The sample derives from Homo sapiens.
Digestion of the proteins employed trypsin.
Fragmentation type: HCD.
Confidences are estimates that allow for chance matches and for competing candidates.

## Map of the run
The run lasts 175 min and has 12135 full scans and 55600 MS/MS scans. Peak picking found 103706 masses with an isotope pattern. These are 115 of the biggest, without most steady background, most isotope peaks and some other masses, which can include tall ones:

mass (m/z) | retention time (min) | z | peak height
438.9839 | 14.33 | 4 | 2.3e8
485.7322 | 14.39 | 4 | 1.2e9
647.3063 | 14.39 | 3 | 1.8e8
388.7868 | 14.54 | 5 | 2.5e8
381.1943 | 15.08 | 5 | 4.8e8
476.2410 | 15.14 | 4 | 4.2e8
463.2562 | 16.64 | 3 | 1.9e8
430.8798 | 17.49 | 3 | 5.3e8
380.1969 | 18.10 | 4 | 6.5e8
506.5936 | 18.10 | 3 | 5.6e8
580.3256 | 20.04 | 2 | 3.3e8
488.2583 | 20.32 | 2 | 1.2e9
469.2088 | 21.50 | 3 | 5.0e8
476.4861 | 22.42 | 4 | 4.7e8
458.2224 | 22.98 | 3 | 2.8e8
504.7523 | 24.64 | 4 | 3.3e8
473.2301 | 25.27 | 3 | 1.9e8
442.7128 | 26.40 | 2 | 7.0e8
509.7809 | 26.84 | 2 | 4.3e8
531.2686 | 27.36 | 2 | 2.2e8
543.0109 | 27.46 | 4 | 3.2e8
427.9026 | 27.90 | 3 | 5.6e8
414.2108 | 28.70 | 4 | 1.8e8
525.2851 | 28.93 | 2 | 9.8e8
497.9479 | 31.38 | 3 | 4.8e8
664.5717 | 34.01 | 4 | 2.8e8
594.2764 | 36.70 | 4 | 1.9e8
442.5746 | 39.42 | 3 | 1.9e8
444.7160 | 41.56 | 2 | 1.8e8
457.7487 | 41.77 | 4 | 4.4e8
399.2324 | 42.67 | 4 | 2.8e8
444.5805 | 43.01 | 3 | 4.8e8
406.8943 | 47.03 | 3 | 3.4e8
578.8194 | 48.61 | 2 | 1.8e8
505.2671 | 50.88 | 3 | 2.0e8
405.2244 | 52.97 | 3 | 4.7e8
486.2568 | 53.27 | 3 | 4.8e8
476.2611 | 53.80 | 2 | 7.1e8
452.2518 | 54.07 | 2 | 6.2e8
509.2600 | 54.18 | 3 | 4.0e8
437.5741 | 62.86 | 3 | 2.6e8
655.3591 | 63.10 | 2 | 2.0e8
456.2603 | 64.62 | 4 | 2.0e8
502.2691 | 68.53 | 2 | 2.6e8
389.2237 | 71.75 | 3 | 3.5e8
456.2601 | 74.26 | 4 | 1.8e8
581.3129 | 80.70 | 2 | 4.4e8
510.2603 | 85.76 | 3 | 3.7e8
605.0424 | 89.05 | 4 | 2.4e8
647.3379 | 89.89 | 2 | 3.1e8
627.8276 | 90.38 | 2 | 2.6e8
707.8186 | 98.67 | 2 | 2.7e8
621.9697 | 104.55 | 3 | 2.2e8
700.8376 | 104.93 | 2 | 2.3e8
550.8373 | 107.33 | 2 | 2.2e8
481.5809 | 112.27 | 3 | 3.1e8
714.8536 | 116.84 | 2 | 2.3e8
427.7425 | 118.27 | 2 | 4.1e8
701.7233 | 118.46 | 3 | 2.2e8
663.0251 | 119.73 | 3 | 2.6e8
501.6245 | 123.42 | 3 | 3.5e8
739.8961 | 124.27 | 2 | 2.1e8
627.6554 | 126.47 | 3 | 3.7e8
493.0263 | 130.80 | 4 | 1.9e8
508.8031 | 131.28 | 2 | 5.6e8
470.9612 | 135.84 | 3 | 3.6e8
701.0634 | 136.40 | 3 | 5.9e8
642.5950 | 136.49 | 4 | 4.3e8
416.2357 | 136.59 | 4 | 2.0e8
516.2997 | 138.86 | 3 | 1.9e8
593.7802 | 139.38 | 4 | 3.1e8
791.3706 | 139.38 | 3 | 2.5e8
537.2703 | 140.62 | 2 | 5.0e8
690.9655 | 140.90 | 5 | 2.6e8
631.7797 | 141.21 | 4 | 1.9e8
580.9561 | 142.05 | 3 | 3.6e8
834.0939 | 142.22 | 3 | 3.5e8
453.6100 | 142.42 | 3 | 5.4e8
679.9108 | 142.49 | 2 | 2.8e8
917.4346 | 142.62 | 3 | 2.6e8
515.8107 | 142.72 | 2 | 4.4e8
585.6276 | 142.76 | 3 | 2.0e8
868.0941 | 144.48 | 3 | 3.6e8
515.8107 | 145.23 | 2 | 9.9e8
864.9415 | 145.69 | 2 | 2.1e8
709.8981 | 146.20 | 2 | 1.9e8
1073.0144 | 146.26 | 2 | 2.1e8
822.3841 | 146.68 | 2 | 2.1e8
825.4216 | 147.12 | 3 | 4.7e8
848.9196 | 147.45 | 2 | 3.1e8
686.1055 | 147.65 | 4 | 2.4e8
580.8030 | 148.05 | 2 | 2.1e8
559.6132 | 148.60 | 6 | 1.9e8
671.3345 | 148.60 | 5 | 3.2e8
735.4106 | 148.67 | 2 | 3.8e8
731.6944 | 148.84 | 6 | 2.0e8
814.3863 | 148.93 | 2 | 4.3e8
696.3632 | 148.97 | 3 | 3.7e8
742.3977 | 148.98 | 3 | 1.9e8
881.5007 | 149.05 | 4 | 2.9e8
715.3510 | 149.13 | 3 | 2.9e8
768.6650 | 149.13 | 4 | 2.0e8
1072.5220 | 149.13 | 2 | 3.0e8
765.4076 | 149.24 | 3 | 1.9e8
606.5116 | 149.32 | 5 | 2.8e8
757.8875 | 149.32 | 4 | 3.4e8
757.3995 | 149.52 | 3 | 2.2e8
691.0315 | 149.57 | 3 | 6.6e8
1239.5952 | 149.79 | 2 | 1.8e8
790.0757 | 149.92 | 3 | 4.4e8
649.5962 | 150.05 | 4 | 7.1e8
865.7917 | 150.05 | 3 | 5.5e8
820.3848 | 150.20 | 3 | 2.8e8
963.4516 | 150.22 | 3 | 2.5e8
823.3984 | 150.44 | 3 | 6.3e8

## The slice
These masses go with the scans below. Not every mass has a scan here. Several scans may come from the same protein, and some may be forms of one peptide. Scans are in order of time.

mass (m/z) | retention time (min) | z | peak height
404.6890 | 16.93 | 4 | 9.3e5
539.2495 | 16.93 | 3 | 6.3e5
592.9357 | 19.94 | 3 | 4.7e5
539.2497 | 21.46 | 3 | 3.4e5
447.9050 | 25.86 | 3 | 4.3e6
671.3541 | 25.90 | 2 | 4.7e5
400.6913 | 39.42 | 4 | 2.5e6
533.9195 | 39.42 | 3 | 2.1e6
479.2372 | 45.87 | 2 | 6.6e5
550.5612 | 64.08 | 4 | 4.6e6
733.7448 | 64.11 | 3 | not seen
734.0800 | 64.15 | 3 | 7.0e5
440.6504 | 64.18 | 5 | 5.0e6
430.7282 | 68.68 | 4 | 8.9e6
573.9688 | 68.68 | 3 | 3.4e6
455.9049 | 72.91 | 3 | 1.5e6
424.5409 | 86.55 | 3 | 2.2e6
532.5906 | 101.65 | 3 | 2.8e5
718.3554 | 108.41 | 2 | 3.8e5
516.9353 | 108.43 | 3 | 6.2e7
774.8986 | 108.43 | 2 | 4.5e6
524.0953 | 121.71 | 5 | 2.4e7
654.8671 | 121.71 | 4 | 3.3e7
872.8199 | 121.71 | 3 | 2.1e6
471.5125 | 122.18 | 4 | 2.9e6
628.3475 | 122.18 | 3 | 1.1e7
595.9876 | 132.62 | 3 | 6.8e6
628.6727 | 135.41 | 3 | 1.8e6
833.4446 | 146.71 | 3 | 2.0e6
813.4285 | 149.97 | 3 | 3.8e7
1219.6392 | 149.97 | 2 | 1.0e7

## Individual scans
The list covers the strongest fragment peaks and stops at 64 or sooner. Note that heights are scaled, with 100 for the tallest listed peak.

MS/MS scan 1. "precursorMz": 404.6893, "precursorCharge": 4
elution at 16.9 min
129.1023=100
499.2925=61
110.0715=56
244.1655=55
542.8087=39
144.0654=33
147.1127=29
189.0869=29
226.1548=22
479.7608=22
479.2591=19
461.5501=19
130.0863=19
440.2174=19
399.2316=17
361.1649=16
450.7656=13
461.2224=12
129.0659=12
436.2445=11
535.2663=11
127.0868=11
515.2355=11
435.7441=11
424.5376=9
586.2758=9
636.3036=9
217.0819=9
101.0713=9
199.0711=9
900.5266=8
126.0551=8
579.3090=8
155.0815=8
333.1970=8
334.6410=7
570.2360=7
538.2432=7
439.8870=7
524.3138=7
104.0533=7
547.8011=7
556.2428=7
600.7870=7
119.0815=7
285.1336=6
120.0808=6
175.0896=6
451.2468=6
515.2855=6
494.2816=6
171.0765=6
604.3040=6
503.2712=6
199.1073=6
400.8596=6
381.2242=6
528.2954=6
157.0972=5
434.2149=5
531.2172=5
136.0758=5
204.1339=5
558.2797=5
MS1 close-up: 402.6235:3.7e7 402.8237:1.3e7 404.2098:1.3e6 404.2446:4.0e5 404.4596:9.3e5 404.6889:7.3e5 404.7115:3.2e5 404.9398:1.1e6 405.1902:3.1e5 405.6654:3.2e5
Suggested sequence: DTQAMKEM(ox)HFHPK, 0.90; alternatively DTQAM(ox)KEMHFHPK, 0.10
The fragments leave the site open.
From: Pyruvate carboxylase, mitochondrial (PC, P11498)
What each peak is, taking the likeliest candidate: 147.1127 y1, 244.1655 y2, 381.2242 y3, 528.2954 y4, 535.2663 y8^2+, 600.7870 y9^2+, 400.8596 y9^3+, 636.3036 y10^2+, 424.5376 y10^3+, 217.0819 b2, 129.1023 y1-H2O, 130.0863 y1-NH3, 226.1548 y2-H2O, 604.3040 y10-CH4SO^2+, 199.0711 b2-H2O, 189.0869 a2, 101.0713 Q immonium, 104.0533 M immonium, 110.0715 H immonium, 120.0808 F immonium

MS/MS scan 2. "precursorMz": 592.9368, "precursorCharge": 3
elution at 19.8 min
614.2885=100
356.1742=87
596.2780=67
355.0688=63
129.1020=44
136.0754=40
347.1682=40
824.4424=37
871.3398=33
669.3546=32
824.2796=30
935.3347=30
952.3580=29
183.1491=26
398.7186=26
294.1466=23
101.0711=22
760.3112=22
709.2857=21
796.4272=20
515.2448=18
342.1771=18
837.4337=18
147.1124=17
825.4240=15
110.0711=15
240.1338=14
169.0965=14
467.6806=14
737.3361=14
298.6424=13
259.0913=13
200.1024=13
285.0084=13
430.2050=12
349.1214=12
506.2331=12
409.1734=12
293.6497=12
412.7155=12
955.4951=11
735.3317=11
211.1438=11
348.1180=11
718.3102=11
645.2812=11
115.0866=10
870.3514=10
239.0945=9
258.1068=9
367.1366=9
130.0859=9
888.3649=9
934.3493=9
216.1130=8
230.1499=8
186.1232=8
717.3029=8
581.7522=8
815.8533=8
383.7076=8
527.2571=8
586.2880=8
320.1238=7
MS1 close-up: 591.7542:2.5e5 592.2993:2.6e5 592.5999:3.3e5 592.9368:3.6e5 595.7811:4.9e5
Suggested sequence: ASRDPSPIQDGNEDM(ox)K via the M+1 peak, 0.99
From: Calcium/calmodulin-dependent protein kinase type IV (CAMK4, Q16566)
What each peak is: 147.1124 y1, 294.1466 y2, 409.1734 y3, 709.2857 y6, 952.3580 y8, 581.7522 y10^2+, 430.2050 b4, 527.2571 b5, 614.2885 b6, 356.1742 b7^2+, 412.7155 b8^2+, 129.1020 y1-H2O, 130.0859 y1-NH3, 230.1499 y2-CH4SO, 645.2812 y6-CH4SO, 760.3112 y7-CH4SO, 888.3649 y8-CH4SO, 934.3493 y8-H2O, 935.3347 y8-NH3, 467.6806 y8-H2O^2+, 596.2780 b6-H2O, 298.6424 b6-H2O^2+, 347.1682 b7-H2O^2+, 183.1491 int(PI-CO), 211.1438 int(PI), 101.0711 Q immonium

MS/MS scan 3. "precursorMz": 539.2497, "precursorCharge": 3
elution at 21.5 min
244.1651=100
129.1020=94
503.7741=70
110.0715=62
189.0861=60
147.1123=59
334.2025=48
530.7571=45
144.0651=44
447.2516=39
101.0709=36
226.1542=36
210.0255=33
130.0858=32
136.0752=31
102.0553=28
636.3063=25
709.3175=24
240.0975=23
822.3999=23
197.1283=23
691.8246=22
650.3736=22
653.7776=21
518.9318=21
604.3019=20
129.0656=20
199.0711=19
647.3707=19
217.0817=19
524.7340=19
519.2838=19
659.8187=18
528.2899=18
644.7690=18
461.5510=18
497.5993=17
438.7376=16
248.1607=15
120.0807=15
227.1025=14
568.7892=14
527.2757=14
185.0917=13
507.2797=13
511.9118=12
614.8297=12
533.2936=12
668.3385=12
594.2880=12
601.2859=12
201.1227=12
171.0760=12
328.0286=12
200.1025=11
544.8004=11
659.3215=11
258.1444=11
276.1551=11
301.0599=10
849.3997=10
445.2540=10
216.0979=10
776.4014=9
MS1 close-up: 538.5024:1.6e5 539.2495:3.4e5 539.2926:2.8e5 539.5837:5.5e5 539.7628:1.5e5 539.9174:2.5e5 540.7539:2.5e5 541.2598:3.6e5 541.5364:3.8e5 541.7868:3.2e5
The same neutral mass as scan 1, in a different charge state, but 5 min later. A modification may sit on another residue here, which would move the fragments between the two sites. Recurring here: scan 1's b2, y1, y2, y4 and y10^2+.
Suggested sequence: DTQAM(ox)KEMHFHPK, 0.60; alternatively DTQAMKEM(ox)HFHPK, 0.35
The fragments leave the site open.
From: Pyruvate carboxylase, mitochondrial (PC, P11498)
What each peak is, taking the likeliest candidate: 147.1123 y1, 244.1651 y2, 528.2899 y4, 527.2757 y8^2+, 636.3063 y10^2+, 217.0817 b2, 129.1020 y1-H2O, 130.0858 y1-NH3, 226.1542 y2-H2O, 604.3019 y10-CH4SO^2+, 691.8246 y11-NH3^2+, 199.0711 b2-H2O, 189.0861 a2, 101.0709 Q immonium, 102.0553 E immonium, 110.0715 H immonium, 120.0807 F immonium

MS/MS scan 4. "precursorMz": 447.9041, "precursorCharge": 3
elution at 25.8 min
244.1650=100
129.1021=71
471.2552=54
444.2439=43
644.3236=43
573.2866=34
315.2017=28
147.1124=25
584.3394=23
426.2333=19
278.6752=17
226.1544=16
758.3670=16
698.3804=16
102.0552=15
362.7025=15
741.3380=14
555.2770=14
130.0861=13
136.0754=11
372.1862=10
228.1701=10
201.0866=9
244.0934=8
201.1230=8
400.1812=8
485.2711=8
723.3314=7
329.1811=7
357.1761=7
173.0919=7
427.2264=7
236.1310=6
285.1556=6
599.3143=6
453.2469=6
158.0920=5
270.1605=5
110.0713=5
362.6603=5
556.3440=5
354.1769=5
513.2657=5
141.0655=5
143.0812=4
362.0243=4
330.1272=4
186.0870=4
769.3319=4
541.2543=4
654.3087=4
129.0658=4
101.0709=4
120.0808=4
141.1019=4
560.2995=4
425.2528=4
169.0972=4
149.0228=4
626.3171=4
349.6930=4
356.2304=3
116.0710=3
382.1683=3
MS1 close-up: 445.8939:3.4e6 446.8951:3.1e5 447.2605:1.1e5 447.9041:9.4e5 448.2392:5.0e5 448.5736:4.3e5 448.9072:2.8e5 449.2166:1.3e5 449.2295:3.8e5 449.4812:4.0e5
Suggested sequence: VKGADINAEEAPK, 0.99
From: Calcium/calmodulin-dependent protein kinase type IV (CAMK4, Q16566)
What each peak is: 147.1124 y1, 244.1650 y2, 315.2017 y3, 444.2439 y4, 573.2866 y5, 644.3236 y6, 758.3670 y7, 372.1862 y11^3+, 228.1701 b2, 356.2304 b4, 471.2552 b5, 236.1310 b5^2+, 584.3394 b6, 698.3804 b7, 349.6930 b7^2+, 129.1021 y1-H2O, 130.0861 y1-NH3, 226.1544 y2-H2O, 426.2333 y4-H2O, 555.2770 y5-H2O, 626.3171 y6-H2O, 741.3380 y7-NH3, 453.2469 b5-H2O, 556.3440 a6, 101.0709 int(GA-CO), 129.0658 int(GA), 141.1019 int(AP-CO), 158.0920 int(NA-CO), 169.0972 int(AP), 173.0919 int(AE-CO), 186.0870 int(NA), 201.0866 int(AE), 244.0934 int(GAD), 330.1272 int(AEE), 357.1761 int(GADI), 102.0552 E immonium

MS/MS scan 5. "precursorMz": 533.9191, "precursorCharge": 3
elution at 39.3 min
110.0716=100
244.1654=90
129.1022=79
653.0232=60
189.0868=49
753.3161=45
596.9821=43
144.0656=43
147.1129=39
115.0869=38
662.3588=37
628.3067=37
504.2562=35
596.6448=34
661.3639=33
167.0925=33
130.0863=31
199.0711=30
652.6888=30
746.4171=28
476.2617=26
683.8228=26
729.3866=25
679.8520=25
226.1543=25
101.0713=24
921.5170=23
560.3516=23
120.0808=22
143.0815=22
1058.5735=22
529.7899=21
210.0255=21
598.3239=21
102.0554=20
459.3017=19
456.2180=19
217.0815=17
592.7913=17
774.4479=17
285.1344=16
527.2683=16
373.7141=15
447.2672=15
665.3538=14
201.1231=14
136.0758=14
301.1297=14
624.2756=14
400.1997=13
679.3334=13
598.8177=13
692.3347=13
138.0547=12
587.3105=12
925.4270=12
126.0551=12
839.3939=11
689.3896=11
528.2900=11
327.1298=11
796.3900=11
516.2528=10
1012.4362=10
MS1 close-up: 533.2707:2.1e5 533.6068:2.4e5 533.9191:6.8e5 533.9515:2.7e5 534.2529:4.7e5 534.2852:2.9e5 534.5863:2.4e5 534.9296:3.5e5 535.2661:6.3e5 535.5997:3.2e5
Relative to scan 1, this peptide measures about 15.99 Da lighter. Recurring here: that scan's b2, y1, y2 and y4. Moved by the same mass, divided by the ion's charge: scan 1's y8^2+ to 527.2683, y9^2+ to 592.7913, y10^2+ to 628.3067.
Suggested sequence: DTQAMKEMHFHPK, 0.99
From: Pyruvate carboxylase, mitochondrial (PC, P11498)
What each peak is: 147.1129 y1, 244.1654 y2, 528.2900 y4, 665.3538 y5, 796.3900 y6, 925.4270 y7, 527.2683 y8^2+, 592.7913 y9^2+, 628.3067 y10^2+, 692.3347 y11^2+, 217.0815 b2, 129.1022 y1-H2O, 130.0863 y1-NH3, 226.1543 y2-H2O, 683.8228 y11-NH3^2+, 199.0711 b2-H2O, 327.1298 b3-H2O, 189.0868 a2, 101.0713 Q immonium, 102.0554 E immonium, 110.0716 H immonium, 120.0808 F immonium

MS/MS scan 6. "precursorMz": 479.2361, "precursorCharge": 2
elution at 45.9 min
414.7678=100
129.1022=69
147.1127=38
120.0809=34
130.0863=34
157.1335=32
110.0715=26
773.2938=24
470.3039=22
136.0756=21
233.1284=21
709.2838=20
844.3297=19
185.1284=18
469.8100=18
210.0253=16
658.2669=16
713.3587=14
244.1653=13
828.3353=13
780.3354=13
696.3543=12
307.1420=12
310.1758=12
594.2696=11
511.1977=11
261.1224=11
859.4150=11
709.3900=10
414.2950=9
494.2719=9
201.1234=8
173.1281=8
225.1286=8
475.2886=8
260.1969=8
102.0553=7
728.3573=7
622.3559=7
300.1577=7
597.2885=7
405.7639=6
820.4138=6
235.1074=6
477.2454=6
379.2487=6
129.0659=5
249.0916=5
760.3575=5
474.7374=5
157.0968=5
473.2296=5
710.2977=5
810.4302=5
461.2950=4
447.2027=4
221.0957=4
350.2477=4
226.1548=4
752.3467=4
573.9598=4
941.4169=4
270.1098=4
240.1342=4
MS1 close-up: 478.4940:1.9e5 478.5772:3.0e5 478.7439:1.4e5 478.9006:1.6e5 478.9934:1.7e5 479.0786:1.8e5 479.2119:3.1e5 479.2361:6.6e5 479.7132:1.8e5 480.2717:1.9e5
Suggested sequence: M(ox)TSFTNLK, 0.90
From: Ras-related protein Rab-33A (RAB33A, Q14088)
What each peak is: 147.1127 y1, 260.1969 y2, 475.2886 y4, 622.3559 y5, 709.3900 y6, 810.4302 y7, 249.0916 b2, 129.1022 y1-H2O, 130.0863 y1-NH3, 221.0957 a2, 120.0809 F immonium
Probably mixed in: IADFGM(ox)C(cam)K (2+), giving 185.1284 b2, 300.1577 b3, 307.1420 y2, 511.1977 y4, 658.2669 y5, 773.2938 y6, 844.3297 y7

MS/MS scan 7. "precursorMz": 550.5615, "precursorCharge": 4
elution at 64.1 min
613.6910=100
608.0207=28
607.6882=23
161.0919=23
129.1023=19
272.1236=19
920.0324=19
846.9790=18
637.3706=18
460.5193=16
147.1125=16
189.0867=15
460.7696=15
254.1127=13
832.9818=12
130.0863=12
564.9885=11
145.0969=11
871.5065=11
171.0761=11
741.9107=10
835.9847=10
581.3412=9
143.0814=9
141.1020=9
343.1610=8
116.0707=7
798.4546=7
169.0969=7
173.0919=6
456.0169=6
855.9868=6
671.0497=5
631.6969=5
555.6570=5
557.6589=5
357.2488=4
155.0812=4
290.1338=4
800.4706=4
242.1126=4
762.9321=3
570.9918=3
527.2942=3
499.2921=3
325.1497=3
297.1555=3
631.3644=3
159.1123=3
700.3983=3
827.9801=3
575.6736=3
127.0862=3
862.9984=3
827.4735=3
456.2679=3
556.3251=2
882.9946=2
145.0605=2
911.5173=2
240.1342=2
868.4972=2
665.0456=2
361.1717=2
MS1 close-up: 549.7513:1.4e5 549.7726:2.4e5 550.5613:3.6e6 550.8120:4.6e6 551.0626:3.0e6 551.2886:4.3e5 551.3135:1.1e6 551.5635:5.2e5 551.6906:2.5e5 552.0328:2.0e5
Suggested sequence: TSTAPAASPNVRRLEYKPIK, 0.90
From: Pyruvate carboxylase, mitochondrial (PC, P11498)
What each peak is: 147.1125 y1, 357.2488 y3, 800.4706 y13^2+, 835.9847 y14^2+, 557.6589 y14^3+, 871.5065 y15^2+, 581.3412 y15^3+, 920.0324 y16^2+, 613.6910 y16^3+, 637.3706 y17^3+, 671.0497 y18^3+, 189.0867 b2, 290.1338 b3, 361.1717 b4, 129.1023 y1-H2O, 130.0863 y1-NH3, 827.4735 y14-NH3^2+, 862.9984 y15-NH3^2+, 911.5173 y16-NH3^2+, 171.0761 b2-H2O, 272.1236 b3-H2O, 343.1610 b4-H2O, 161.0919 a2, 141.1020 int(AP-CO), 143.0814 int(AA), 145.0969 int(TA-CO), 155.0812 int(TA-H2O), 169.0969 int(AP), 173.0919 int(TA), 240.1342 int(APA), 827.9801 y14-NH3^2+ 13C

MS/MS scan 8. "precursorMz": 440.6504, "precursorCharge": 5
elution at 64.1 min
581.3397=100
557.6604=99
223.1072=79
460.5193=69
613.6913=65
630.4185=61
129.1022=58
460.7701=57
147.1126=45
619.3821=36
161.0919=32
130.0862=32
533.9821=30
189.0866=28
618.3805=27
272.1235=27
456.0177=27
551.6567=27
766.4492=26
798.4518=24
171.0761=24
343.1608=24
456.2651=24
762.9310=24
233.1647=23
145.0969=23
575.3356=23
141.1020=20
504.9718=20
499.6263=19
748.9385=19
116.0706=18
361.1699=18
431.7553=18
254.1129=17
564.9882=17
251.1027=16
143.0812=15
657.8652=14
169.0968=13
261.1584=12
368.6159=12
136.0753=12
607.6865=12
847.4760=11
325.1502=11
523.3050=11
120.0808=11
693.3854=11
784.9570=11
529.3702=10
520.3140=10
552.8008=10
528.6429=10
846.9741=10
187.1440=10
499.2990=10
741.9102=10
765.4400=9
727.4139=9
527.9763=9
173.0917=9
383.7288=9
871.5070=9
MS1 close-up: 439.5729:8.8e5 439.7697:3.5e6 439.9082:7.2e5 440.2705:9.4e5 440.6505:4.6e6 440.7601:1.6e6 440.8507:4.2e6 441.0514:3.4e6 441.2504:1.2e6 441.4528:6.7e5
Same neutral mass as scan 7, at another charge and at about the same time. The peaks in common include scan 7's b2, b4, y1, y14^3+, y15^2+, y15^3+ and y16^3+.
Suggested sequence: TSTAPAASPNVRRLEYKPIK, 0.90
From: Pyruvate carboxylase, mitochondrial (PC, P11498)
What each peak is: 147.1126 y1, 504.9718 y12^3+, 533.9821 y13^3+, 557.6604 y14^3+, 871.5070 y15^2+, 581.3397 y15^3+, 613.6913 y16^3+, 189.0866 b2, 361.1699 b4, 129.1022 y1-H2O, 130.0862 y1-NH3, 171.0761 b2-H2O, 272.1235 b3-H2O, 343.1608 b4-H2O, 161.0919 a2, 136.0753 Y immonium

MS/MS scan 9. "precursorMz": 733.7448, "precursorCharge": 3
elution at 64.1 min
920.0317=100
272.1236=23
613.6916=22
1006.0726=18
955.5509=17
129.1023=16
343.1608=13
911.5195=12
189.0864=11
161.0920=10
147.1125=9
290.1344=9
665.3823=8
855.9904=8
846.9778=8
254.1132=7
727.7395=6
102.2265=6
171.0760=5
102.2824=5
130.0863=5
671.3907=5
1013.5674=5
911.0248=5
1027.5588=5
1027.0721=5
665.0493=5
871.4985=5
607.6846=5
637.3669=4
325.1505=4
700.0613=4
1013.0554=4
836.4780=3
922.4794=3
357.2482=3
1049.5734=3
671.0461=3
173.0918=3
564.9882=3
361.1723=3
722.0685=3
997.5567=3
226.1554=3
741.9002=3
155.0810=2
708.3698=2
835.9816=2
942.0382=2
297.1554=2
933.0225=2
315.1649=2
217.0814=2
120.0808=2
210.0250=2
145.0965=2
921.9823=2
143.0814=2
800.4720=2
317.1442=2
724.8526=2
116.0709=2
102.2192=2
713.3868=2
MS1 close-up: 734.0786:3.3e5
The same neutral mass as scan 8, in a different charge state and at about the same time. Shared peaks include scan 8's b2, b4, y1 and y15^2+.
Suggested sequence: TSTAPAASPNVRRLEYKPIK, 0.90
From: Pyruvate carboxylase, mitochondrial (PC, P11498)
What each peak is: 147.1125 y1, 357.2482 y3, 800.4720 y13^2+, 835.9816 y14^2+, 871.4985 y15^2+, 920.0317 y16^2+, 955.5509 y17^2+, 637.3669 y17^3+, 1006.0726 y18^2+, 1049.5734 y19^2+, 700.0613 y19^3+, 189.0864 b2, 290.1344 b3, 361.1723 b4, 921.9823 b17^2+, 1027.0721 b19^2+, 129.1023 y1-H2O, 130.0863 y1-NH3, 911.0248 y16-H2O^2+, 911.5195 y16-NH3^2+, 997.5567 y18-NH3^2+, 171.0760 b2-H2O, 272.1236 b3-H2O, 343.1608 b4-H2O, 161.0920 a2, 727.7395 prec-H2O^3+, 143.0814 int(AA), 145.0965 int(TA-CO), 155.0810 int(TA-H2O), 173.0918 int(TA), 226.1554 int(KP), 836.4780 y14^2+ 13C, 922.4794 b17^2+ 13C

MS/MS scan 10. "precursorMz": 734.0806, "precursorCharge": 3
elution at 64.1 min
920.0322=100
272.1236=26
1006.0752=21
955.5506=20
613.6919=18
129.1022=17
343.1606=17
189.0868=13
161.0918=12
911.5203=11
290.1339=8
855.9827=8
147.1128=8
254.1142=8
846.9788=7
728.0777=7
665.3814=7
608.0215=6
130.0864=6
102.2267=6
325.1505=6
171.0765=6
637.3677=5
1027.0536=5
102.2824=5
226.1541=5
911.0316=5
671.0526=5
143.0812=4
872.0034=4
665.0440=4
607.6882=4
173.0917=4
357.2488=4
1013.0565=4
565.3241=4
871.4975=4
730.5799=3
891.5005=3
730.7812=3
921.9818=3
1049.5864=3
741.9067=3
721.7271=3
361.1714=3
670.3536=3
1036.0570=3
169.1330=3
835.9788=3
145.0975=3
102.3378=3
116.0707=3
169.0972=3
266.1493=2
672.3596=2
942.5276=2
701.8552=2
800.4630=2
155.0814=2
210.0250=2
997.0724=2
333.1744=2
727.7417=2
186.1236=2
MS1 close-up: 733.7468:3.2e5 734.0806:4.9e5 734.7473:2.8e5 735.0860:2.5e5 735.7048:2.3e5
Suggested sequence: TSTAPAASPNVRRLEYKPIK via the M+1 peak, 0.90
From: Pyruvate carboxylase, mitochondrial (PC, P11498)
What each peak is: 147.1128 y1, 357.2488 y3, 800.4630 y13^2+, 835.9788 y14^2+, 871.4975 y15^2+, 920.0322 y16^2+, 955.5506 y17^2+, 637.3677 y17^3+, 1006.0752 y18^2+, 671.0526 y18^3+, 1049.5864 y19^2+, 189.0868 b2, 290.1339 b3, 361.1714 b4, 921.9818 b17^2+, 1027.0536 b19^2+, 129.1022 y1-H2O, 130.0864 y1-NH3, 911.0316 y16-H2O^2+, 911.5203 y16-NH3^2+, 997.0724 y18-H2O^2+, 171.0765 b2-H2O, 272.1236 b3-H2O, 343.1606 b4-H2O, 161.0918 a2, 333.1744 a4, 727.7417 prec-H2O^3+, 728.0777 prec-NH3^3+, 143.0812 int(AA), 145.0975 int(TA-CO), 155.0814 int(TA-H2O), 169.0972 int(AP), 173.0917 int(TA), 226.1541 int(KP), 872.0034 y15^2+ 13C

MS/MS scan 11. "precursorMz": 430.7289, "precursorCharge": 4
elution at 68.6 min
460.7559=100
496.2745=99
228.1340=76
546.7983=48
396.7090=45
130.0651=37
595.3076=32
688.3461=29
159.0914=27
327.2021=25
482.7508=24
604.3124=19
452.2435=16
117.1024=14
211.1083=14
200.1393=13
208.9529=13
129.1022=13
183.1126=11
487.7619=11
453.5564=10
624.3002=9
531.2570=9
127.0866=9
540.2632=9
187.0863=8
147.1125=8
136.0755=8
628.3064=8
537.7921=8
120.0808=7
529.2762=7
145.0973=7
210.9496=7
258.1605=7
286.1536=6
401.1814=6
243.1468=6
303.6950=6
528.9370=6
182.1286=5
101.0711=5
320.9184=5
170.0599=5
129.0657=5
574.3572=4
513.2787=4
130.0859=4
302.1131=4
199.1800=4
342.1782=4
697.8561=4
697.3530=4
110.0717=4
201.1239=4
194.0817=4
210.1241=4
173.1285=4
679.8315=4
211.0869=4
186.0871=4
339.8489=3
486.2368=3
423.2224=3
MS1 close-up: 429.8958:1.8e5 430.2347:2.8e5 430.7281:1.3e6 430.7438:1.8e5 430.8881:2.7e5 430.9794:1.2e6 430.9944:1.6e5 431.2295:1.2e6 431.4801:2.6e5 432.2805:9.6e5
Suggested sequence: VQVWDTAGQERFRK, 0.99
From: Ras-related protein Rab-33A (RAB33A, Q14088)
What each peak is: 147.1125 y1, 303.6950 y4^2+, 460.7559 y7^2+, 496.2745 y8^2+, 546.7983 y9^2+, 604.3124 y10^2+, 697.3530 y11^2+, 228.1340 b2, 327.2021 b3, 513.2787 b4, 628.3064 b5, 129.1022 y1-H2O, 130.0859 y1-NH3, 452.2435 y7-NH3^2+, 487.7619 y8-NH3^2+, 537.7921 y9-H2O^2+, 595.3076 y10-H2O^2+, 688.3461 y11-H2O^2+, 210.1241 b2-H2O, 211.1083 b2-NH3, 200.1393 a2, 129.0657 int(AG), 186.0871 int(GQ), 258.1605 int(VW-CO), 286.1536 int(VW), 302.1131 int(WD), 401.1814 int(VWD), 101.0711 Q immonium, 120.0808 F immonium, 159.0914 W immonium, 697.8561 y11^2+ 13C

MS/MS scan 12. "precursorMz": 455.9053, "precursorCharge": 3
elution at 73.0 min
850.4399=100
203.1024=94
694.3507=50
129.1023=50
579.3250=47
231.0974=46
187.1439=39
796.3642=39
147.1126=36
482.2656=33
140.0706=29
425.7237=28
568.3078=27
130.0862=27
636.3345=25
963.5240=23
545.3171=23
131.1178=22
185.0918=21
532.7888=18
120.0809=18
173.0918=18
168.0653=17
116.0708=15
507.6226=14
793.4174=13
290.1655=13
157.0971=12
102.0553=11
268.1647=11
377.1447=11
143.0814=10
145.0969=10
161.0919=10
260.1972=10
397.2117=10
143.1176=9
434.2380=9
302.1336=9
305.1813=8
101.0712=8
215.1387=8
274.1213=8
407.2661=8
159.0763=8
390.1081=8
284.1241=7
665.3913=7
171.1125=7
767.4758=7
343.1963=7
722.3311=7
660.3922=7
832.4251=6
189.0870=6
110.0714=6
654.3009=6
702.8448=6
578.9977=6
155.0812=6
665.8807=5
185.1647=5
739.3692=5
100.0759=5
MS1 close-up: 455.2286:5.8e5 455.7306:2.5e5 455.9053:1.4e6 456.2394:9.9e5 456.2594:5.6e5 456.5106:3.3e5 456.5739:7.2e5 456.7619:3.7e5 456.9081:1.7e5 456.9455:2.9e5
Suggested sequence: TEATIGVDFREK, 0.99
From: Ras-related protein Rab-33A (RAB33A, Q14088)
What each peak is: 147.1126 y1, 579.3250 y4, 290.1655 y4^2+, 694.3507 y5, 793.4174 y6, 397.2117 y6^2+, 850.4399 y7, 425.7237 y7^2+, 963.5240 y8, 482.2656 y8^2+, 532.7888 y9^2+, 568.3078 y10^2+, 231.0974 b2, 302.1336 b3, 129.1023 y1-H2O, 130.0862 y1-NH3, 832.4251 y7-H2O, 284.1241 b3-H2O, 203.1024 a2, 143.1176 int(IG-CO), 145.0969 int(AT-CO), 155.0812 int(AT-H2O), 157.0971 int(GV), 171.1125 int(IG), 173.0918 int(AT), 187.1439 int(TI-CO), 215.1387 int(TI), 343.1963 int(ATIG), 102.0553 E immonium, 120.0809 F immonium

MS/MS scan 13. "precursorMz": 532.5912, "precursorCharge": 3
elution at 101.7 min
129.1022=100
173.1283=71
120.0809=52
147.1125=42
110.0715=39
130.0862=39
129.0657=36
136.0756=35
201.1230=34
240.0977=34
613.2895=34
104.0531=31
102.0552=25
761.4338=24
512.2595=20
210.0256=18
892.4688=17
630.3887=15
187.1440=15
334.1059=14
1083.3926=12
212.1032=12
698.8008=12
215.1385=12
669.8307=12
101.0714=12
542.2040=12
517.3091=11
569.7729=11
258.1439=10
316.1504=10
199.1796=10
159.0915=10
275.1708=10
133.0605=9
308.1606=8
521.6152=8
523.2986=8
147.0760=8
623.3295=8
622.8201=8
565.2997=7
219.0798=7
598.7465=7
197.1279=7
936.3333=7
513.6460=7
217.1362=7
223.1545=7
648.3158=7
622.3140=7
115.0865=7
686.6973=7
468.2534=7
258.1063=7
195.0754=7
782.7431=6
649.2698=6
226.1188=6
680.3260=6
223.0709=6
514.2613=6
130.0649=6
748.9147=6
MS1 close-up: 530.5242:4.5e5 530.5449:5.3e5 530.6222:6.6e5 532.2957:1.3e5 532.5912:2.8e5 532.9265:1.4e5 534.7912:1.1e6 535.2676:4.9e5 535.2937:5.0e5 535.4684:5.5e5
Suggested sequence: EQLSDMMMINKQK, 0.99
From: Ras GTPase-activating-like protein IQGAP1 (IQGAP1, P46940)
What each peak is: 147.1125 y1, 275.1708 y2, 517.3091 y4, 630.3887 y5, 761.4338 y6, 892.4688 y7, 512.2595 y8^2+, 569.7729 y9^2+, 613.2895 y10^2+, 669.8307 y11^2+, 258.1063 b2, 129.1022 y1-H2O, 130.0862 y1-NH3, 258.1439 y2-NH3, 240.0977 b2-H2O, 102.0552 a1, 316.1504 int(LSD), 334.1059 int(SDM), 101.0714 Q immonium, 104.0531 M immonium

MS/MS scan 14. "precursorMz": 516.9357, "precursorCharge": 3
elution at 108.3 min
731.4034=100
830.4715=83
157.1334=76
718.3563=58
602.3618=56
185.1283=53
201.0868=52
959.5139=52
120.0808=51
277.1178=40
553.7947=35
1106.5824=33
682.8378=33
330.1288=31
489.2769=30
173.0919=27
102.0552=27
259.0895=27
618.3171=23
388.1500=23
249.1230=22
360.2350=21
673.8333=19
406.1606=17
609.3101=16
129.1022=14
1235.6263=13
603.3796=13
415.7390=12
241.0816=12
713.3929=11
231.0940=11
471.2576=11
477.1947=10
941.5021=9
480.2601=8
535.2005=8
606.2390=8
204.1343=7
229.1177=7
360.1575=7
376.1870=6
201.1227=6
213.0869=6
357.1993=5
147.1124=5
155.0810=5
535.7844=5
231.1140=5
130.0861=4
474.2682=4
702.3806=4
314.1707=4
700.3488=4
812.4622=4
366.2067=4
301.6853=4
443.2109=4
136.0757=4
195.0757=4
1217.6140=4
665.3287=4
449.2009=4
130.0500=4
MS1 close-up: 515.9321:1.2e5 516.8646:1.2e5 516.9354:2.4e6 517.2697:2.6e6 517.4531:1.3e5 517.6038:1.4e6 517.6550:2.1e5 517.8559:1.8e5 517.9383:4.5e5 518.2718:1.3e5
Suggested sequence: IAEEFEVELERGK, 0.99
From: Pyruvate carboxylase, mitochondrial (PC, P11498)
What each peak is: 147.1124 y1, 204.1343 y2, 360.2350 y3, 489.2769 y4, 602.3618 y5, 301.6853 y5^2+, 731.4034 y6, 366.2067 y6^2+, 830.4715 y7, 415.7390 y7^2+, 959.5139 y8, 480.2601 y8^2+, 1106.5824 y9, 553.7947 y9^2+, 1235.6263 y10, 618.3171 y10^2+, 682.8378 y11^2+, 718.3563 y12^2+, 185.1283 b2, 314.1707 b3, 443.2109 b4, 129.1022 y1-H2O, 130.0861 y1-NH3, 713.3929 y6-H2O, 357.1993 y6-H2O^2+, 812.4622 y7-H2O, 941.5021 y8-H2O, 471.2576 y8-H2O^2+, 1217.6140 y10-H2O, 609.3101 y10-H2O^2+, 673.8333 y11-H2O^2+, 157.1334 a2, 173.0919 int(AE-CO), 201.0868 int(AE), 201.1227 int(EV-CO), 229.1177 int(EV), 249.1230 int(EF-CO), 277.1178 int(EF), 330.1288 int(AEE), 376.1870 int(FEV), 388.1500 int(EEF-H2O), 406.1606 int(EEF), 477.1947 int(AEEF), 535.2005 int(EEFE), 102.0552 E immonium, 120.0808 F immonium

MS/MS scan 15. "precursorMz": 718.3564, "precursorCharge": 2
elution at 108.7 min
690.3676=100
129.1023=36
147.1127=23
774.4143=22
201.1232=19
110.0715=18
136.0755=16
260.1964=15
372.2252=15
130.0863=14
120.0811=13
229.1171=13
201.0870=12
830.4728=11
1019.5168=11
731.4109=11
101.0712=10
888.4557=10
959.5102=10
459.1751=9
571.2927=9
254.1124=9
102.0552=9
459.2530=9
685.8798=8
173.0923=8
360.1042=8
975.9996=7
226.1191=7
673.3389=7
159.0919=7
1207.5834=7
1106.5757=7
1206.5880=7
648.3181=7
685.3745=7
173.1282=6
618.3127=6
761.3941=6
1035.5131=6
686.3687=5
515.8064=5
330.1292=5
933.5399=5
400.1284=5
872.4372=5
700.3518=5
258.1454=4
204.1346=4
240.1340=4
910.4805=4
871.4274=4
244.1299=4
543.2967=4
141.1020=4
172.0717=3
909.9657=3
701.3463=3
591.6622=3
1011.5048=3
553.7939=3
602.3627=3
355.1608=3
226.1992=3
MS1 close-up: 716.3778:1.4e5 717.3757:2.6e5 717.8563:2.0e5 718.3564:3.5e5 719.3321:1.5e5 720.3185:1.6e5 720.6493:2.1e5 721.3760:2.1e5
Compared with scan 14, the neutral mass is about 113.09 Da lighter. The two peak together, so the shorter may have broken off the longer in the ion source. Recurring here: scan 14's y2, y5, y6, y7, y8, y9, y9^2+ and y10^2+. Moved by the same mass: that scan's b3 to 201.0870 (b2 here), b4 to 330.1292 (b3 here).
Suggested sequence: AEEFEVELERGK, 0.99
From: Pyruvate carboxylase, mitochondrial (PC, P11498)
What each peak is: 147.1127 y1, 204.1346 y2, 602.3627 y5, 731.4109 y6, 830.4728 y7, 959.5102 y8, 1106.5757 y9, 553.7939 y9^2+, 618.3127 y10^2+, 201.0870 b2, 330.1292 b3, 129.1023 y1-H2O, 130.0863 y1-NH3, 173.0923 a2, 102.0552 E immonium, 120.0811 F immonium

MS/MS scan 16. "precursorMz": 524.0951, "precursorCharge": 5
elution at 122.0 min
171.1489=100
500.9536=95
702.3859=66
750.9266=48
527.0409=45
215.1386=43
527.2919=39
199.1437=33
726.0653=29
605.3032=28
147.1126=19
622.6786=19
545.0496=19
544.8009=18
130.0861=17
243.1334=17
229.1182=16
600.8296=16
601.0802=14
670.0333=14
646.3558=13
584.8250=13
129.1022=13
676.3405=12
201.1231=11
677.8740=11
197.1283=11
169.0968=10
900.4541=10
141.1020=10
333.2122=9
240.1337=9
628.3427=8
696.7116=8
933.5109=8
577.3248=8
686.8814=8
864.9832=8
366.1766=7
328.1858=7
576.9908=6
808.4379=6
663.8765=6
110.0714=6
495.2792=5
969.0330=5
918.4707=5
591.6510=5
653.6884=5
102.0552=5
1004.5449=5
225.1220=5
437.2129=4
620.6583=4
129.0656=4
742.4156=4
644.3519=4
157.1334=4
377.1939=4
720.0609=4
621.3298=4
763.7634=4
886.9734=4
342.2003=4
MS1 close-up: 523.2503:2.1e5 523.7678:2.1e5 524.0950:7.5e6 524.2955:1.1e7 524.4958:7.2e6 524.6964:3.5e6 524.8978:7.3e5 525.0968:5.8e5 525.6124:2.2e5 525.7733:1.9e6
Suggested sequence: VVEIAPAAHLDPQLRTRLTSDSVK, 0.99
From: Pyruvate carboxylase, mitochondrial (PC, P11498)
What each peak is: 147.1126 y1, 333.2122 y3, 750.9266 y13^2+, 500.9536 y13^3+, 808.4379 y14^2+, 864.9832 y15^2+, 576.9908 y15^3+, 933.5109 y16^2+, 622.6786 y16^3+, 969.0330 y17^2+, 646.3558 y17^3+, 1004.5449 y18^2+, 670.0333 y18^3+, 702.3859 y19^3+, 726.0653 y20^3+, 763.7634 y21^3+, 199.1437 b2, 328.1858 b3, 129.1022 y1-H2O, 130.0861 y1-NH3, 742.4156 y13-NH3^2+, 171.1489 a2, 141.1020 int(AP-CO), 169.0968 int(AP), 197.1283 int(LT-H2O), 201.1231 int(VE-CO), 215.1386 int(LT), 225.1220 int(EI-H2O), 229.1182 int(VE), 240.1337 int(APA), 243.1334 int(EI), 342.2003 int(VEI), 366.1766 int(HLD), 377.1939 int(PAAH), 437.2129 int(AHLD), 605.3032 int(PAAHLD), 102.0552 E immonium, 110.0714 H immonium, 577.3248 y15^3+ 13C

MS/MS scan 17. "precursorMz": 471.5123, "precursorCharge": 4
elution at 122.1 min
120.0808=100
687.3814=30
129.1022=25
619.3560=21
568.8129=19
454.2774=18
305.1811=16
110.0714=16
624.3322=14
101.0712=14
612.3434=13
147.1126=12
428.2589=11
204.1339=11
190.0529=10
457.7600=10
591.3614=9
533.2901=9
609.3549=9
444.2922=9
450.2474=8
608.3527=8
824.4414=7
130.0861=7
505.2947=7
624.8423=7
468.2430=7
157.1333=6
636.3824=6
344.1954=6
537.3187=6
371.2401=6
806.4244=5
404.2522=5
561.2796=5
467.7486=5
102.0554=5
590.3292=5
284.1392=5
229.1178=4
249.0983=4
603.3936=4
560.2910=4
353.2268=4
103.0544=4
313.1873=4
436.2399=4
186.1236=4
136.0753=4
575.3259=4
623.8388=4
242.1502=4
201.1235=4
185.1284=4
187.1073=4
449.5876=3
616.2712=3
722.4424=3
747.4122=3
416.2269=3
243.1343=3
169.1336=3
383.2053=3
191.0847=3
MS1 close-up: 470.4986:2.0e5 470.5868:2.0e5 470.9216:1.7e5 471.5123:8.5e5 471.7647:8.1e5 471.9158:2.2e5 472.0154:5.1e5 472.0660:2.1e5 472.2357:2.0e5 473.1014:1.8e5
Suggested sequence: RLTTFQALQHPWVTGK, 0.99
From: Calcium/calmodulin-dependent protein kinase type IV (CAMK4, Q16566)
What each peak is: 147.1126 y1, 204.1339 y2, 305.1811 y3, 404.2522 y4, 590.3292 y5, 687.3814 y6, 344.1954 y6^2+, 824.4414 y7, 533.2901 y9^2+, 568.8129 y10^2+, 371.2401 b3, 186.1236 b3^2+, 619.3560 b5, 747.4122 b6, 129.1022 y1-H2O, 130.0861 y1-NH3, 187.1073 y2-NH3, 806.4244 y7-H2O, 467.7486 y8-H2O^2+, 468.2430 y8-NH3^2+, 623.8388 y11-H2O^2+, 624.3322 y11-NH3^2+, 353.2268 b3-H2O, 454.2774 b4-H2O, 457.7600 b8-NH3^2+, 591.3614 a5, 157.1333 int(AL-CO), 185.1284 int(AL), 201.1235 int(VT), 242.1502 int(LQ), 284.1392 int(PW), 313.1873 int(QAL), 383.2053 int(PWV), 450.2474 int(ALQH), 101.0712 Q immonium, 110.0714 H immonium, 120.0808 F immonium

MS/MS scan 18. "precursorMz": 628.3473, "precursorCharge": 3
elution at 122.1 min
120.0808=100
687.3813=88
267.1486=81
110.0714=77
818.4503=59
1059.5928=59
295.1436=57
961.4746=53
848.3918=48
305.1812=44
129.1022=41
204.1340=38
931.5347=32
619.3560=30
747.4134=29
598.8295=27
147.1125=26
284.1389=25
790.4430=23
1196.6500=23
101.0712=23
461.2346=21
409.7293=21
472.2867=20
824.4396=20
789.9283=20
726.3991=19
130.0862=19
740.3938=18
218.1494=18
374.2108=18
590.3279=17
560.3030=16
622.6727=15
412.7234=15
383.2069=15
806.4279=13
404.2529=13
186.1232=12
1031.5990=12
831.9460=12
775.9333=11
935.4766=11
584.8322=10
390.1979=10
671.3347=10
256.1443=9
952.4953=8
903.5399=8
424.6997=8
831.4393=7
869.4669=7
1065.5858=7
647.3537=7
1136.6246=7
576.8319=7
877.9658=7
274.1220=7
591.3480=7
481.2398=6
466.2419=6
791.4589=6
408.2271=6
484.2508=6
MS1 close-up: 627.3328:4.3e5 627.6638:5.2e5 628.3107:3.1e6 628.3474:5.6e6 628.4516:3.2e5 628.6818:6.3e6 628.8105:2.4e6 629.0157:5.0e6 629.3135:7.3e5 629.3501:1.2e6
The same neutral mass as scan 17, at another charge and at about the same time. The peaks in common include that scan's b6, y1, y2, y3, y4, y5, y6 and y7.
Suggested sequence: RLTTFQALQHPWVTGK, 0.99
From: Calcium/calmodulin-dependent protein kinase type IV (CAMK4, Q16566)
What each peak is: 147.1125 y1, 204.1340 y2, 305.1812 y3, 404.2529 y4, 590.3279 y5, 687.3813 y6, 824.4396 y7, 412.7234 y7^2+, 952.4953 y8, 1065.5858 y9, 1136.6246 y10, 186.1232 b3^2+, 472.2867 b4, 619.3560 b5, 747.4134 b6, 374.2108 b6^2+, 818.4503 b7, 409.7293 b7^2+, 931.5347 b8, 1059.5928 b9, 1196.6500 b10, 598.8295 b10^2+, 647.3537 b11^2+, 740.3938 b12^2+, 789.9283 b13^2+, 129.1022 y1-H2O, 130.0862 y1-NH3, 806.4279 y7-H2O, 935.4766 y8-NH3, 560.3030 y10-NH3^2+, 831.9460 b14-NH3^2+, 903.5399 a8, 1031.5990 a9, 622.6727 prec-NH3^3+, 256.1443 int(PW-CO), 284.1389 int(PW), 383.2069 int(PWV), 484.2508 int(PWVT), 101.0712 Q immonium, 110.0714 H immonium, 120.0808 F immonium

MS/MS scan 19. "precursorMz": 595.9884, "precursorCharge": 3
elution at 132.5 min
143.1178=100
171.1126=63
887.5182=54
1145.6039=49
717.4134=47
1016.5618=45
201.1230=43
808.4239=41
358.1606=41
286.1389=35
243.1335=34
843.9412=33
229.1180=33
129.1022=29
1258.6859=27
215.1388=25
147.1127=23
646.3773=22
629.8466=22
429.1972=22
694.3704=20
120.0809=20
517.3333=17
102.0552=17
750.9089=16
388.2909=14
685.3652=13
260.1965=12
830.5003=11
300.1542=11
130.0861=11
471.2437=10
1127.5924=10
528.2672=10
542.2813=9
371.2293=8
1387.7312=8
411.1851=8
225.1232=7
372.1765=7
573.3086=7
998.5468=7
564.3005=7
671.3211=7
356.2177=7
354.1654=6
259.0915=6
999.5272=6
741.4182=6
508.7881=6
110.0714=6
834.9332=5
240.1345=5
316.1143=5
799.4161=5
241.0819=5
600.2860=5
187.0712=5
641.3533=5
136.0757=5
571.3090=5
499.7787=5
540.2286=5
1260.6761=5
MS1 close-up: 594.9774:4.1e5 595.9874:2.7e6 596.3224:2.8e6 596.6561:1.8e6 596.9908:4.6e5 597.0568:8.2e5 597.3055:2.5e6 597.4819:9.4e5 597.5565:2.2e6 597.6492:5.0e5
Suggested sequence: VADLELEEGLAEEKLK, 0.99
From: Calcium/calmodulin-dependent protein kinase type IV (CAMK4, Q16566)
What each peak is: 147.1127 y1, 260.1965 y2, 388.2909 y3, 517.3333 y4, 646.3773 y5, 717.4134 y6, 830.5003 y7, 887.5182 y8, 1016.5618 y9, 508.7881 y9^2+, 1145.6039 y10, 573.3086 y10^2+, 1258.6859 y11, 629.8466 y11^2+, 1387.7312 y12, 694.3704 y12^2+, 750.9089 y13^2+, 808.4239 y14^2+, 843.9412 y15^2+, 171.1126 b2, 286.1389 b3, 528.2672 b5, 641.3533 b6, 129.1022 y1-H2O, 130.0861 y1-NH3, 998.5468 y9-H2O, 999.5272 y9-NH3, 499.7787 y9-H2O^2+, 1127.5924 y10-H2O, 564.3005 y10-H2O^2+, 685.3652 y12-H2O^2+, 799.4161 y14-H2O^2+, 834.9332 y15-H2O^2+, 143.1178 a2, 187.0712 int(AD), 201.1230 int(DL-CO), 215.1388 int(LE-CO), 225.1232 int(LE-H2O), 229.1180 int(DL), 241.0819 int(EE-H2O), 243.1335 int(LE), 259.0915 int(EE), 300.1542 int(ADL), 316.1143 int(EEG), 354.1654 int(ELE-H2O), 356.2177 int(LEL), 358.1606 int(DLE), 371.2293 int(EKL), 372.1765 int(ELE), 429.1972 int(ADLE), 471.2437 int(DLEL), 102.0552 E immonium

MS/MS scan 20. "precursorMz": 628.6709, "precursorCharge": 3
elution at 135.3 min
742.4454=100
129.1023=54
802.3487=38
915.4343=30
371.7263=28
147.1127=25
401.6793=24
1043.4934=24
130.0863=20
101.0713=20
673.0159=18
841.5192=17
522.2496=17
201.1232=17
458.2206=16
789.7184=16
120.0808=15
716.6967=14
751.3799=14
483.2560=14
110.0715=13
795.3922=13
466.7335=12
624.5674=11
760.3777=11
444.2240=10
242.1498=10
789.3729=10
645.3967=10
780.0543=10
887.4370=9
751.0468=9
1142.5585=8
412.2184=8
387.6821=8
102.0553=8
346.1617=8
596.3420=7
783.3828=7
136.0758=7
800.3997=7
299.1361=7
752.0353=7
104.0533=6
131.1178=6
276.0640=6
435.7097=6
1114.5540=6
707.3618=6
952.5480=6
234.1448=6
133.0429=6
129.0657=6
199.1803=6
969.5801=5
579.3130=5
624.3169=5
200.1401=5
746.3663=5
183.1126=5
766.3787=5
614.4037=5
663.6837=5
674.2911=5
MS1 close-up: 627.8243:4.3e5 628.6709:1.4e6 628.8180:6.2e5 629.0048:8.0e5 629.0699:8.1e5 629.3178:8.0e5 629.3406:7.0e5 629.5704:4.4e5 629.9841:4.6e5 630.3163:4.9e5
Suggested sequence: C(cam)DLREQIQVPSNLALK, 0.99
From: Ras-related protein Rab-33A (RAB33A, Q14088)
What each peak is: 147.1127 y1, 645.3967 y6, 742.4454 y7, 371.7263 y7^2+, 841.5192 y8, 969.5801 y9, 276.0640 b2, 674.2911 b5, 802.3487 b6, 401.6793 b6^2+, 915.4343 b7, 458.2206 b7^2+, 1043.4934 b8, 522.2496 b8^2+, 1142.5585 b9, 129.1023 y1-H2O, 130.0863 y1-NH3, 952.5480 y9-NH3, 133.0429 a1, 887.4370 a7, 242.1498 int(QI), 299.1361 int(PSN), 412.2184 int(QVPS), 483.2560 int(PSNLA), 596.3420 int(PSNLAL), 101.0713 Q immonium, 102.0553 E immonium

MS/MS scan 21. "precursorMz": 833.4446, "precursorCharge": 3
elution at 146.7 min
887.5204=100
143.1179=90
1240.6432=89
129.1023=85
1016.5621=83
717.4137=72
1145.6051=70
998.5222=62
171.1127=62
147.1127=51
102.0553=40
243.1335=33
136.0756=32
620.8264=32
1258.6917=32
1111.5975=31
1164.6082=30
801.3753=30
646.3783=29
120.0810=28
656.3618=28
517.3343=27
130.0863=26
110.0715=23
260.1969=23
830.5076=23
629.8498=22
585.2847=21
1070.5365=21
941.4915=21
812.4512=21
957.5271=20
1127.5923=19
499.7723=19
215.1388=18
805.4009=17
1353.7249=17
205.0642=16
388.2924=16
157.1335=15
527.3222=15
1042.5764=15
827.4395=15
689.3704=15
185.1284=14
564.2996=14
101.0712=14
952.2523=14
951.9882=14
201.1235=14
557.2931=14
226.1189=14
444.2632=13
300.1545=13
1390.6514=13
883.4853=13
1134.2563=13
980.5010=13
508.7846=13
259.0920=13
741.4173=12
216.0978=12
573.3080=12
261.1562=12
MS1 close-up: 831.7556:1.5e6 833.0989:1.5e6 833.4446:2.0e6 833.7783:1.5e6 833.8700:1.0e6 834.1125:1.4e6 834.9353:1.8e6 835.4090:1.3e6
Against scan 19, the neutral mass is about 712.37 Da heavier. The peaks in common include scan 19's y6, y8, y9, y9^2+, y10, y10^2+, y11 and y11^2+. Moved by the same mass, divided by the ion's charge: that scan's b2 to 883.4853 (b9 here), b3 to 998.5222 (b10 here), b5 to 1240.6432 (b12 here), b6 to 1353.7249 (b13 here), y14^2+ to 1164.6082 (y21^2+ here).
Suggested sequence: AVEDGIKVADLELEEGLAEEKLK, 0.99
From: Calcium/calmodulin-dependent protein kinase type IV (CAMK4, Q16566)
What each peak is: 147.1127 y1, 260.1969 y2, 388.2924 y3, 517.3343 y4, 646.3783 y5, 717.4137 y6, 887.5204 y8, 444.2632 y8^2+, 1016.5621 y9, 508.7846 y9^2+, 1145.6051 y10, 573.3080 y10^2+, 1258.6917 y11, 629.8498 y11^2+, 957.5271 y17^2+, 1042.5764 y19^2+, 1164.6082 y21^2+, 171.1127 b2, 300.1545 b3, 585.2847 b6, 812.4512 b8, 883.4853 b9, 998.5222 b10, 1111.5975 b11, 1240.6432 b12, 620.8264 b12^2+, 1353.7249 b13, 129.1023 y1-H2O, 130.0863 y1-NH3, 1127.5923 y10-H2O, 564.2996 y10-H2O^2+, 980.5010 b10-H2O, 143.1179 a2, 557.2931 a6, 827.4395 prec-H2O^3+, 157.1335 int(LA-CO), 185.1284 int(LA), 215.1388 int(LE-CO), 243.1335 int(LE), 259.0920 int(EE), 102.0553 E immonium

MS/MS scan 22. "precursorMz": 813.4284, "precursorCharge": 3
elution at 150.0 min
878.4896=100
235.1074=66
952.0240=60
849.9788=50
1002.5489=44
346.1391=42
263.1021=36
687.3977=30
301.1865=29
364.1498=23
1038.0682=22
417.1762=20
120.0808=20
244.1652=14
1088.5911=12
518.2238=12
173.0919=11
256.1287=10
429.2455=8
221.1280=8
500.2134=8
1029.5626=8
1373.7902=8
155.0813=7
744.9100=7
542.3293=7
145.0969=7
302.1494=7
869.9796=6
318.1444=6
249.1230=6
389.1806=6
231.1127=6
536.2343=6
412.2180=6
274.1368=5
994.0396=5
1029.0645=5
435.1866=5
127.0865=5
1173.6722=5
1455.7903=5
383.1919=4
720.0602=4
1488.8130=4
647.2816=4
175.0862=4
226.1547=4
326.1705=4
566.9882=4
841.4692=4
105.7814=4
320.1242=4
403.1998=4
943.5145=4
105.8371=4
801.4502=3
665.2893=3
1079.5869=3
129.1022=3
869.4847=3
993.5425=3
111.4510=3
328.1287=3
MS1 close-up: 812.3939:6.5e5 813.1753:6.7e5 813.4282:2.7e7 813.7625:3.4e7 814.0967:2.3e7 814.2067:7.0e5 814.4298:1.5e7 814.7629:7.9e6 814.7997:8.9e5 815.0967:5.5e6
Suggested sequence: DFTATFGPLDSLNTRLFLQGPK, 0.99
From: Pyruvate carboxylase, mitochondrial (PC, P11498)
What each peak is: 244.1652 y2, 301.1865 y3, 429.2455 y4, 542.3293 y5, 1173.6722 y10, 1373.7902 y12, 687.3977 y12^2+, 1488.8130 y13, 744.9100 y13^2+, 801.4502 y14^2+, 849.9788 y15^2+, 878.4896 y16^2+, 952.0240 y17^2+, 1002.5489 y18^2+, 1038.0682 y19^2+, 1088.5911 y20^2+, 263.1021 b2, 364.1498 b3, 435.1866 b4, 536.2343 b5, 129.1022 y1-H2O, 226.1547 y2-H2O, 412.2180 y4-NH3, 841.4692 y15-NH3^2+, 869.4847 y16-H2O^2+, 869.9796 y16-NH3^2+, 943.5145 y17-NH3^2+, 993.5425 y18-H2O^2+, 994.0396 y18-NH3^2+, 1029.0645 y19-H2O^2+, 1029.5626 y19-NH3^2+, 1079.5869 y20-H2O^2+, 346.1391 b3-H2O, 417.1762 b4-H2O, 518.2238 b5-H2O, 665.2893 b6-H2O, 235.1074 a2, 127.0865 int(GP-CO), 145.0969 int(TA-CO), 155.0813 int(GP), 173.0919 int(TA), 221.1280 int(FT-CO), 231.1127 int(FT-H2O), 249.1230 int(FT), 256.1287 int(TAT-H2O), 274.1368 int(TAT), 302.1494 int(FGP), 326.1705 int(PLD), 383.1919 int(GPLD), 403.1998 int(TFGP), 120.0808 F immonium

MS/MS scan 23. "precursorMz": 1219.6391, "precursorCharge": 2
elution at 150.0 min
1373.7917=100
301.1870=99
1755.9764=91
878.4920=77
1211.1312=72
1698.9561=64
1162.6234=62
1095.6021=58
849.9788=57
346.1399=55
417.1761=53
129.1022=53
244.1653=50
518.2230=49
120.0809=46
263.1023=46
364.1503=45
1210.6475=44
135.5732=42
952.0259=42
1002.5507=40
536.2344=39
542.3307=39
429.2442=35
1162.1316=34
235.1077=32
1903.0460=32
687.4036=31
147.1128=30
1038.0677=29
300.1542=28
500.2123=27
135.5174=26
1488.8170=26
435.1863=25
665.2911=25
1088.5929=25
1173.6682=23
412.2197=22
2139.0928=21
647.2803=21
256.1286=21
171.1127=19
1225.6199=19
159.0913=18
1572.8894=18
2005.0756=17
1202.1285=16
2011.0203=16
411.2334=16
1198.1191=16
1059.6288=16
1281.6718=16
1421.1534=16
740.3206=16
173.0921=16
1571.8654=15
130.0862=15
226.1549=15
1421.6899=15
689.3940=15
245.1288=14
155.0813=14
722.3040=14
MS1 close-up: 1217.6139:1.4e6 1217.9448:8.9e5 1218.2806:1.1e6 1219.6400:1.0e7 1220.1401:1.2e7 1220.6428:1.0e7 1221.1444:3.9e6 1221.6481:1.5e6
Same neutral mass as scan 22, in a different charge state and at about the same time. Shared peaks include scan 22's y12^2+, y13, y15^2+, y16^2+, y17^2+, y18^2+, y19^2+ and y20^2+.
Suggested sequence: DFTATFGPLDSLNTRLFLQGPK, 0.99
From: Pyruvate carboxylase, mitochondrial (PC, P11498)
What each peak is: 147.1128 y1, 244.1653 y2, 301.1870 y3, 429.2442 y4, 542.3307 y5, 689.3940 y6, 1059.6288 y9, 1173.6682 y10, 1373.7917 y12, 687.4036 y12^2+, 1488.8170 y13, 1698.9561 y15, 849.9788 y15^2+, 1755.9764 y16, 878.4920 y16^2+, 1903.0460 y17, 952.0259 y17^2+, 1002.5507 y18^2+, 1038.0677 y19^2+, 1088.5929 y20^2+, 1162.1316 y21^2+, 263.1023 b2, 364.1503 b3, 435.1863 b4, 536.2344 b5, 740.3206 b7, 129.1022 y1-H2O, 130.0862 y1-NH3, 226.1549 y2-H2O, 411.2334 y4-H2O, 412.2197 y4-NH3, 346.1399 b3-H2O, 417.1761 b4-H2O, 518.2230 b5-H2O, 665.2911 b6-H2O, 235.1077 a2, 1211.1312 prec-NH3^2+, 155.0813 int(GP), 173.0921 int(TA), 120.0809 F immonium, 1162.6234 y21^2+ 13C

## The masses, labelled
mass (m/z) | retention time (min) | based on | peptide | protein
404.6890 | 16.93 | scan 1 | DTQAMKEM(ox)HFHPK (site uncertain) | PC
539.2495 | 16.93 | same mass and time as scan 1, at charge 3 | DTQAMKEM(ox)HFHPK (site uncertain) | PC
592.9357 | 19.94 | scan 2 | ASRDPSPIQDGNEDM(ox)K via the M+1 peak | CAMK4
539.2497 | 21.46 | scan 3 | DTQAM(ox)KEMHFHPK (site uncertain) | PC
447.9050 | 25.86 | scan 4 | VKGADINAEEAPK | CAMK4
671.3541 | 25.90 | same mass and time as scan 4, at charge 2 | VKGADINAEEAPK | CAMK4
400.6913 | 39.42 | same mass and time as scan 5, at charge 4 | DTQAMKEMHFHPK | PC
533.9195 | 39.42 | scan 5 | DTQAMKEMHFHPK | PC
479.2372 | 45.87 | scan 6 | M(ox)TSFTNLK | RAB33A
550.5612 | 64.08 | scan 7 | TSTAPAASPNVRRLEYKPIK | PC
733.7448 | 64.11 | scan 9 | TSTAPAASPNVRRLEYKPIK | PC
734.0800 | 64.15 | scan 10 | TSTAPAASPNVRRLEYKPIK via the M+1 peak | PC
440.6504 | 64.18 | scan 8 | TSTAPAASPNVRRLEYKPIK | PC
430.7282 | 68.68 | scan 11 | VQVWDTAGQERFRK | RAB33A
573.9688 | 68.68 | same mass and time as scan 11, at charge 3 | VQVWDTAGQERFRK | RAB33A
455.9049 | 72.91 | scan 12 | TEATIGVDFREK | RAB33A
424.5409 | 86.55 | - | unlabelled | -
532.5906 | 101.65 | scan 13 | EQLSDMMMINKQK | IQGAP1
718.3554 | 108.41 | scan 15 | AEEFEVELERGK | PC
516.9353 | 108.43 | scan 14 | IAEEFEVELERGK | PC
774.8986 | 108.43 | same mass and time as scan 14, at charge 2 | IAEEFEVELERGK | PC
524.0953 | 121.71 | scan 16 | VVEIAPAAHLDPQLRTRLTSDSVK | PC
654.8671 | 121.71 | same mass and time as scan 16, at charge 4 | VVEIAPAAHLDPQLRTRLTSDSVK | PC
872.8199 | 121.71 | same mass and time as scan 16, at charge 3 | VVEIAPAAHLDPQLRTRLTSDSVK | PC
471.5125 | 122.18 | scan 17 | RLTTFQALQHPWVTGK | CAMK4
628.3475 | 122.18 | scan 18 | RLTTFQALQHPWVTGK | CAMK4
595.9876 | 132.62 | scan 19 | VADLELEEGLAEEKLK | CAMK4
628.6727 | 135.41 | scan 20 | C(cam)DLREQIQVPSNLALK | RAB33A
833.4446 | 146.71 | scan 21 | AVEDGIKVADLELEEGLAEEKLK | CAMK4
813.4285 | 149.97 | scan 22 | DFTATFGPLDSLNTRLFLQGPK | PC
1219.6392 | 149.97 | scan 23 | DFTATFGPLDSLNTRLFLQGPK | PC

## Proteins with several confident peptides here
- Scans 1, 3, 5, 7, 8, 9, 10, 14, 15, 16, 22 and 23: 6 peptides of Pyruvate carboxylase, mitochondrial (PC, P11498). These scans cover residues 19-38, 274-297, 1022-1056 and 1091-1103 of its 1178 residues.
- Scans 2, 4, 17, 18, 19 and 21: 5 peptides of Calcium/calmodulin-dependent protein kinase type IV (CAMK4, Q16566). These scans cover residues 288-303, 355-370, 403-415 and 420-442 of its 473 residues.
- Scans 6, 11, 12 and 20: 4 peptides of Ras-related protein Rab-33A (RAB33A, Q14088). These scans cover residues 65-76, 87-100, 122-129 and 153-168 of its 237 residues.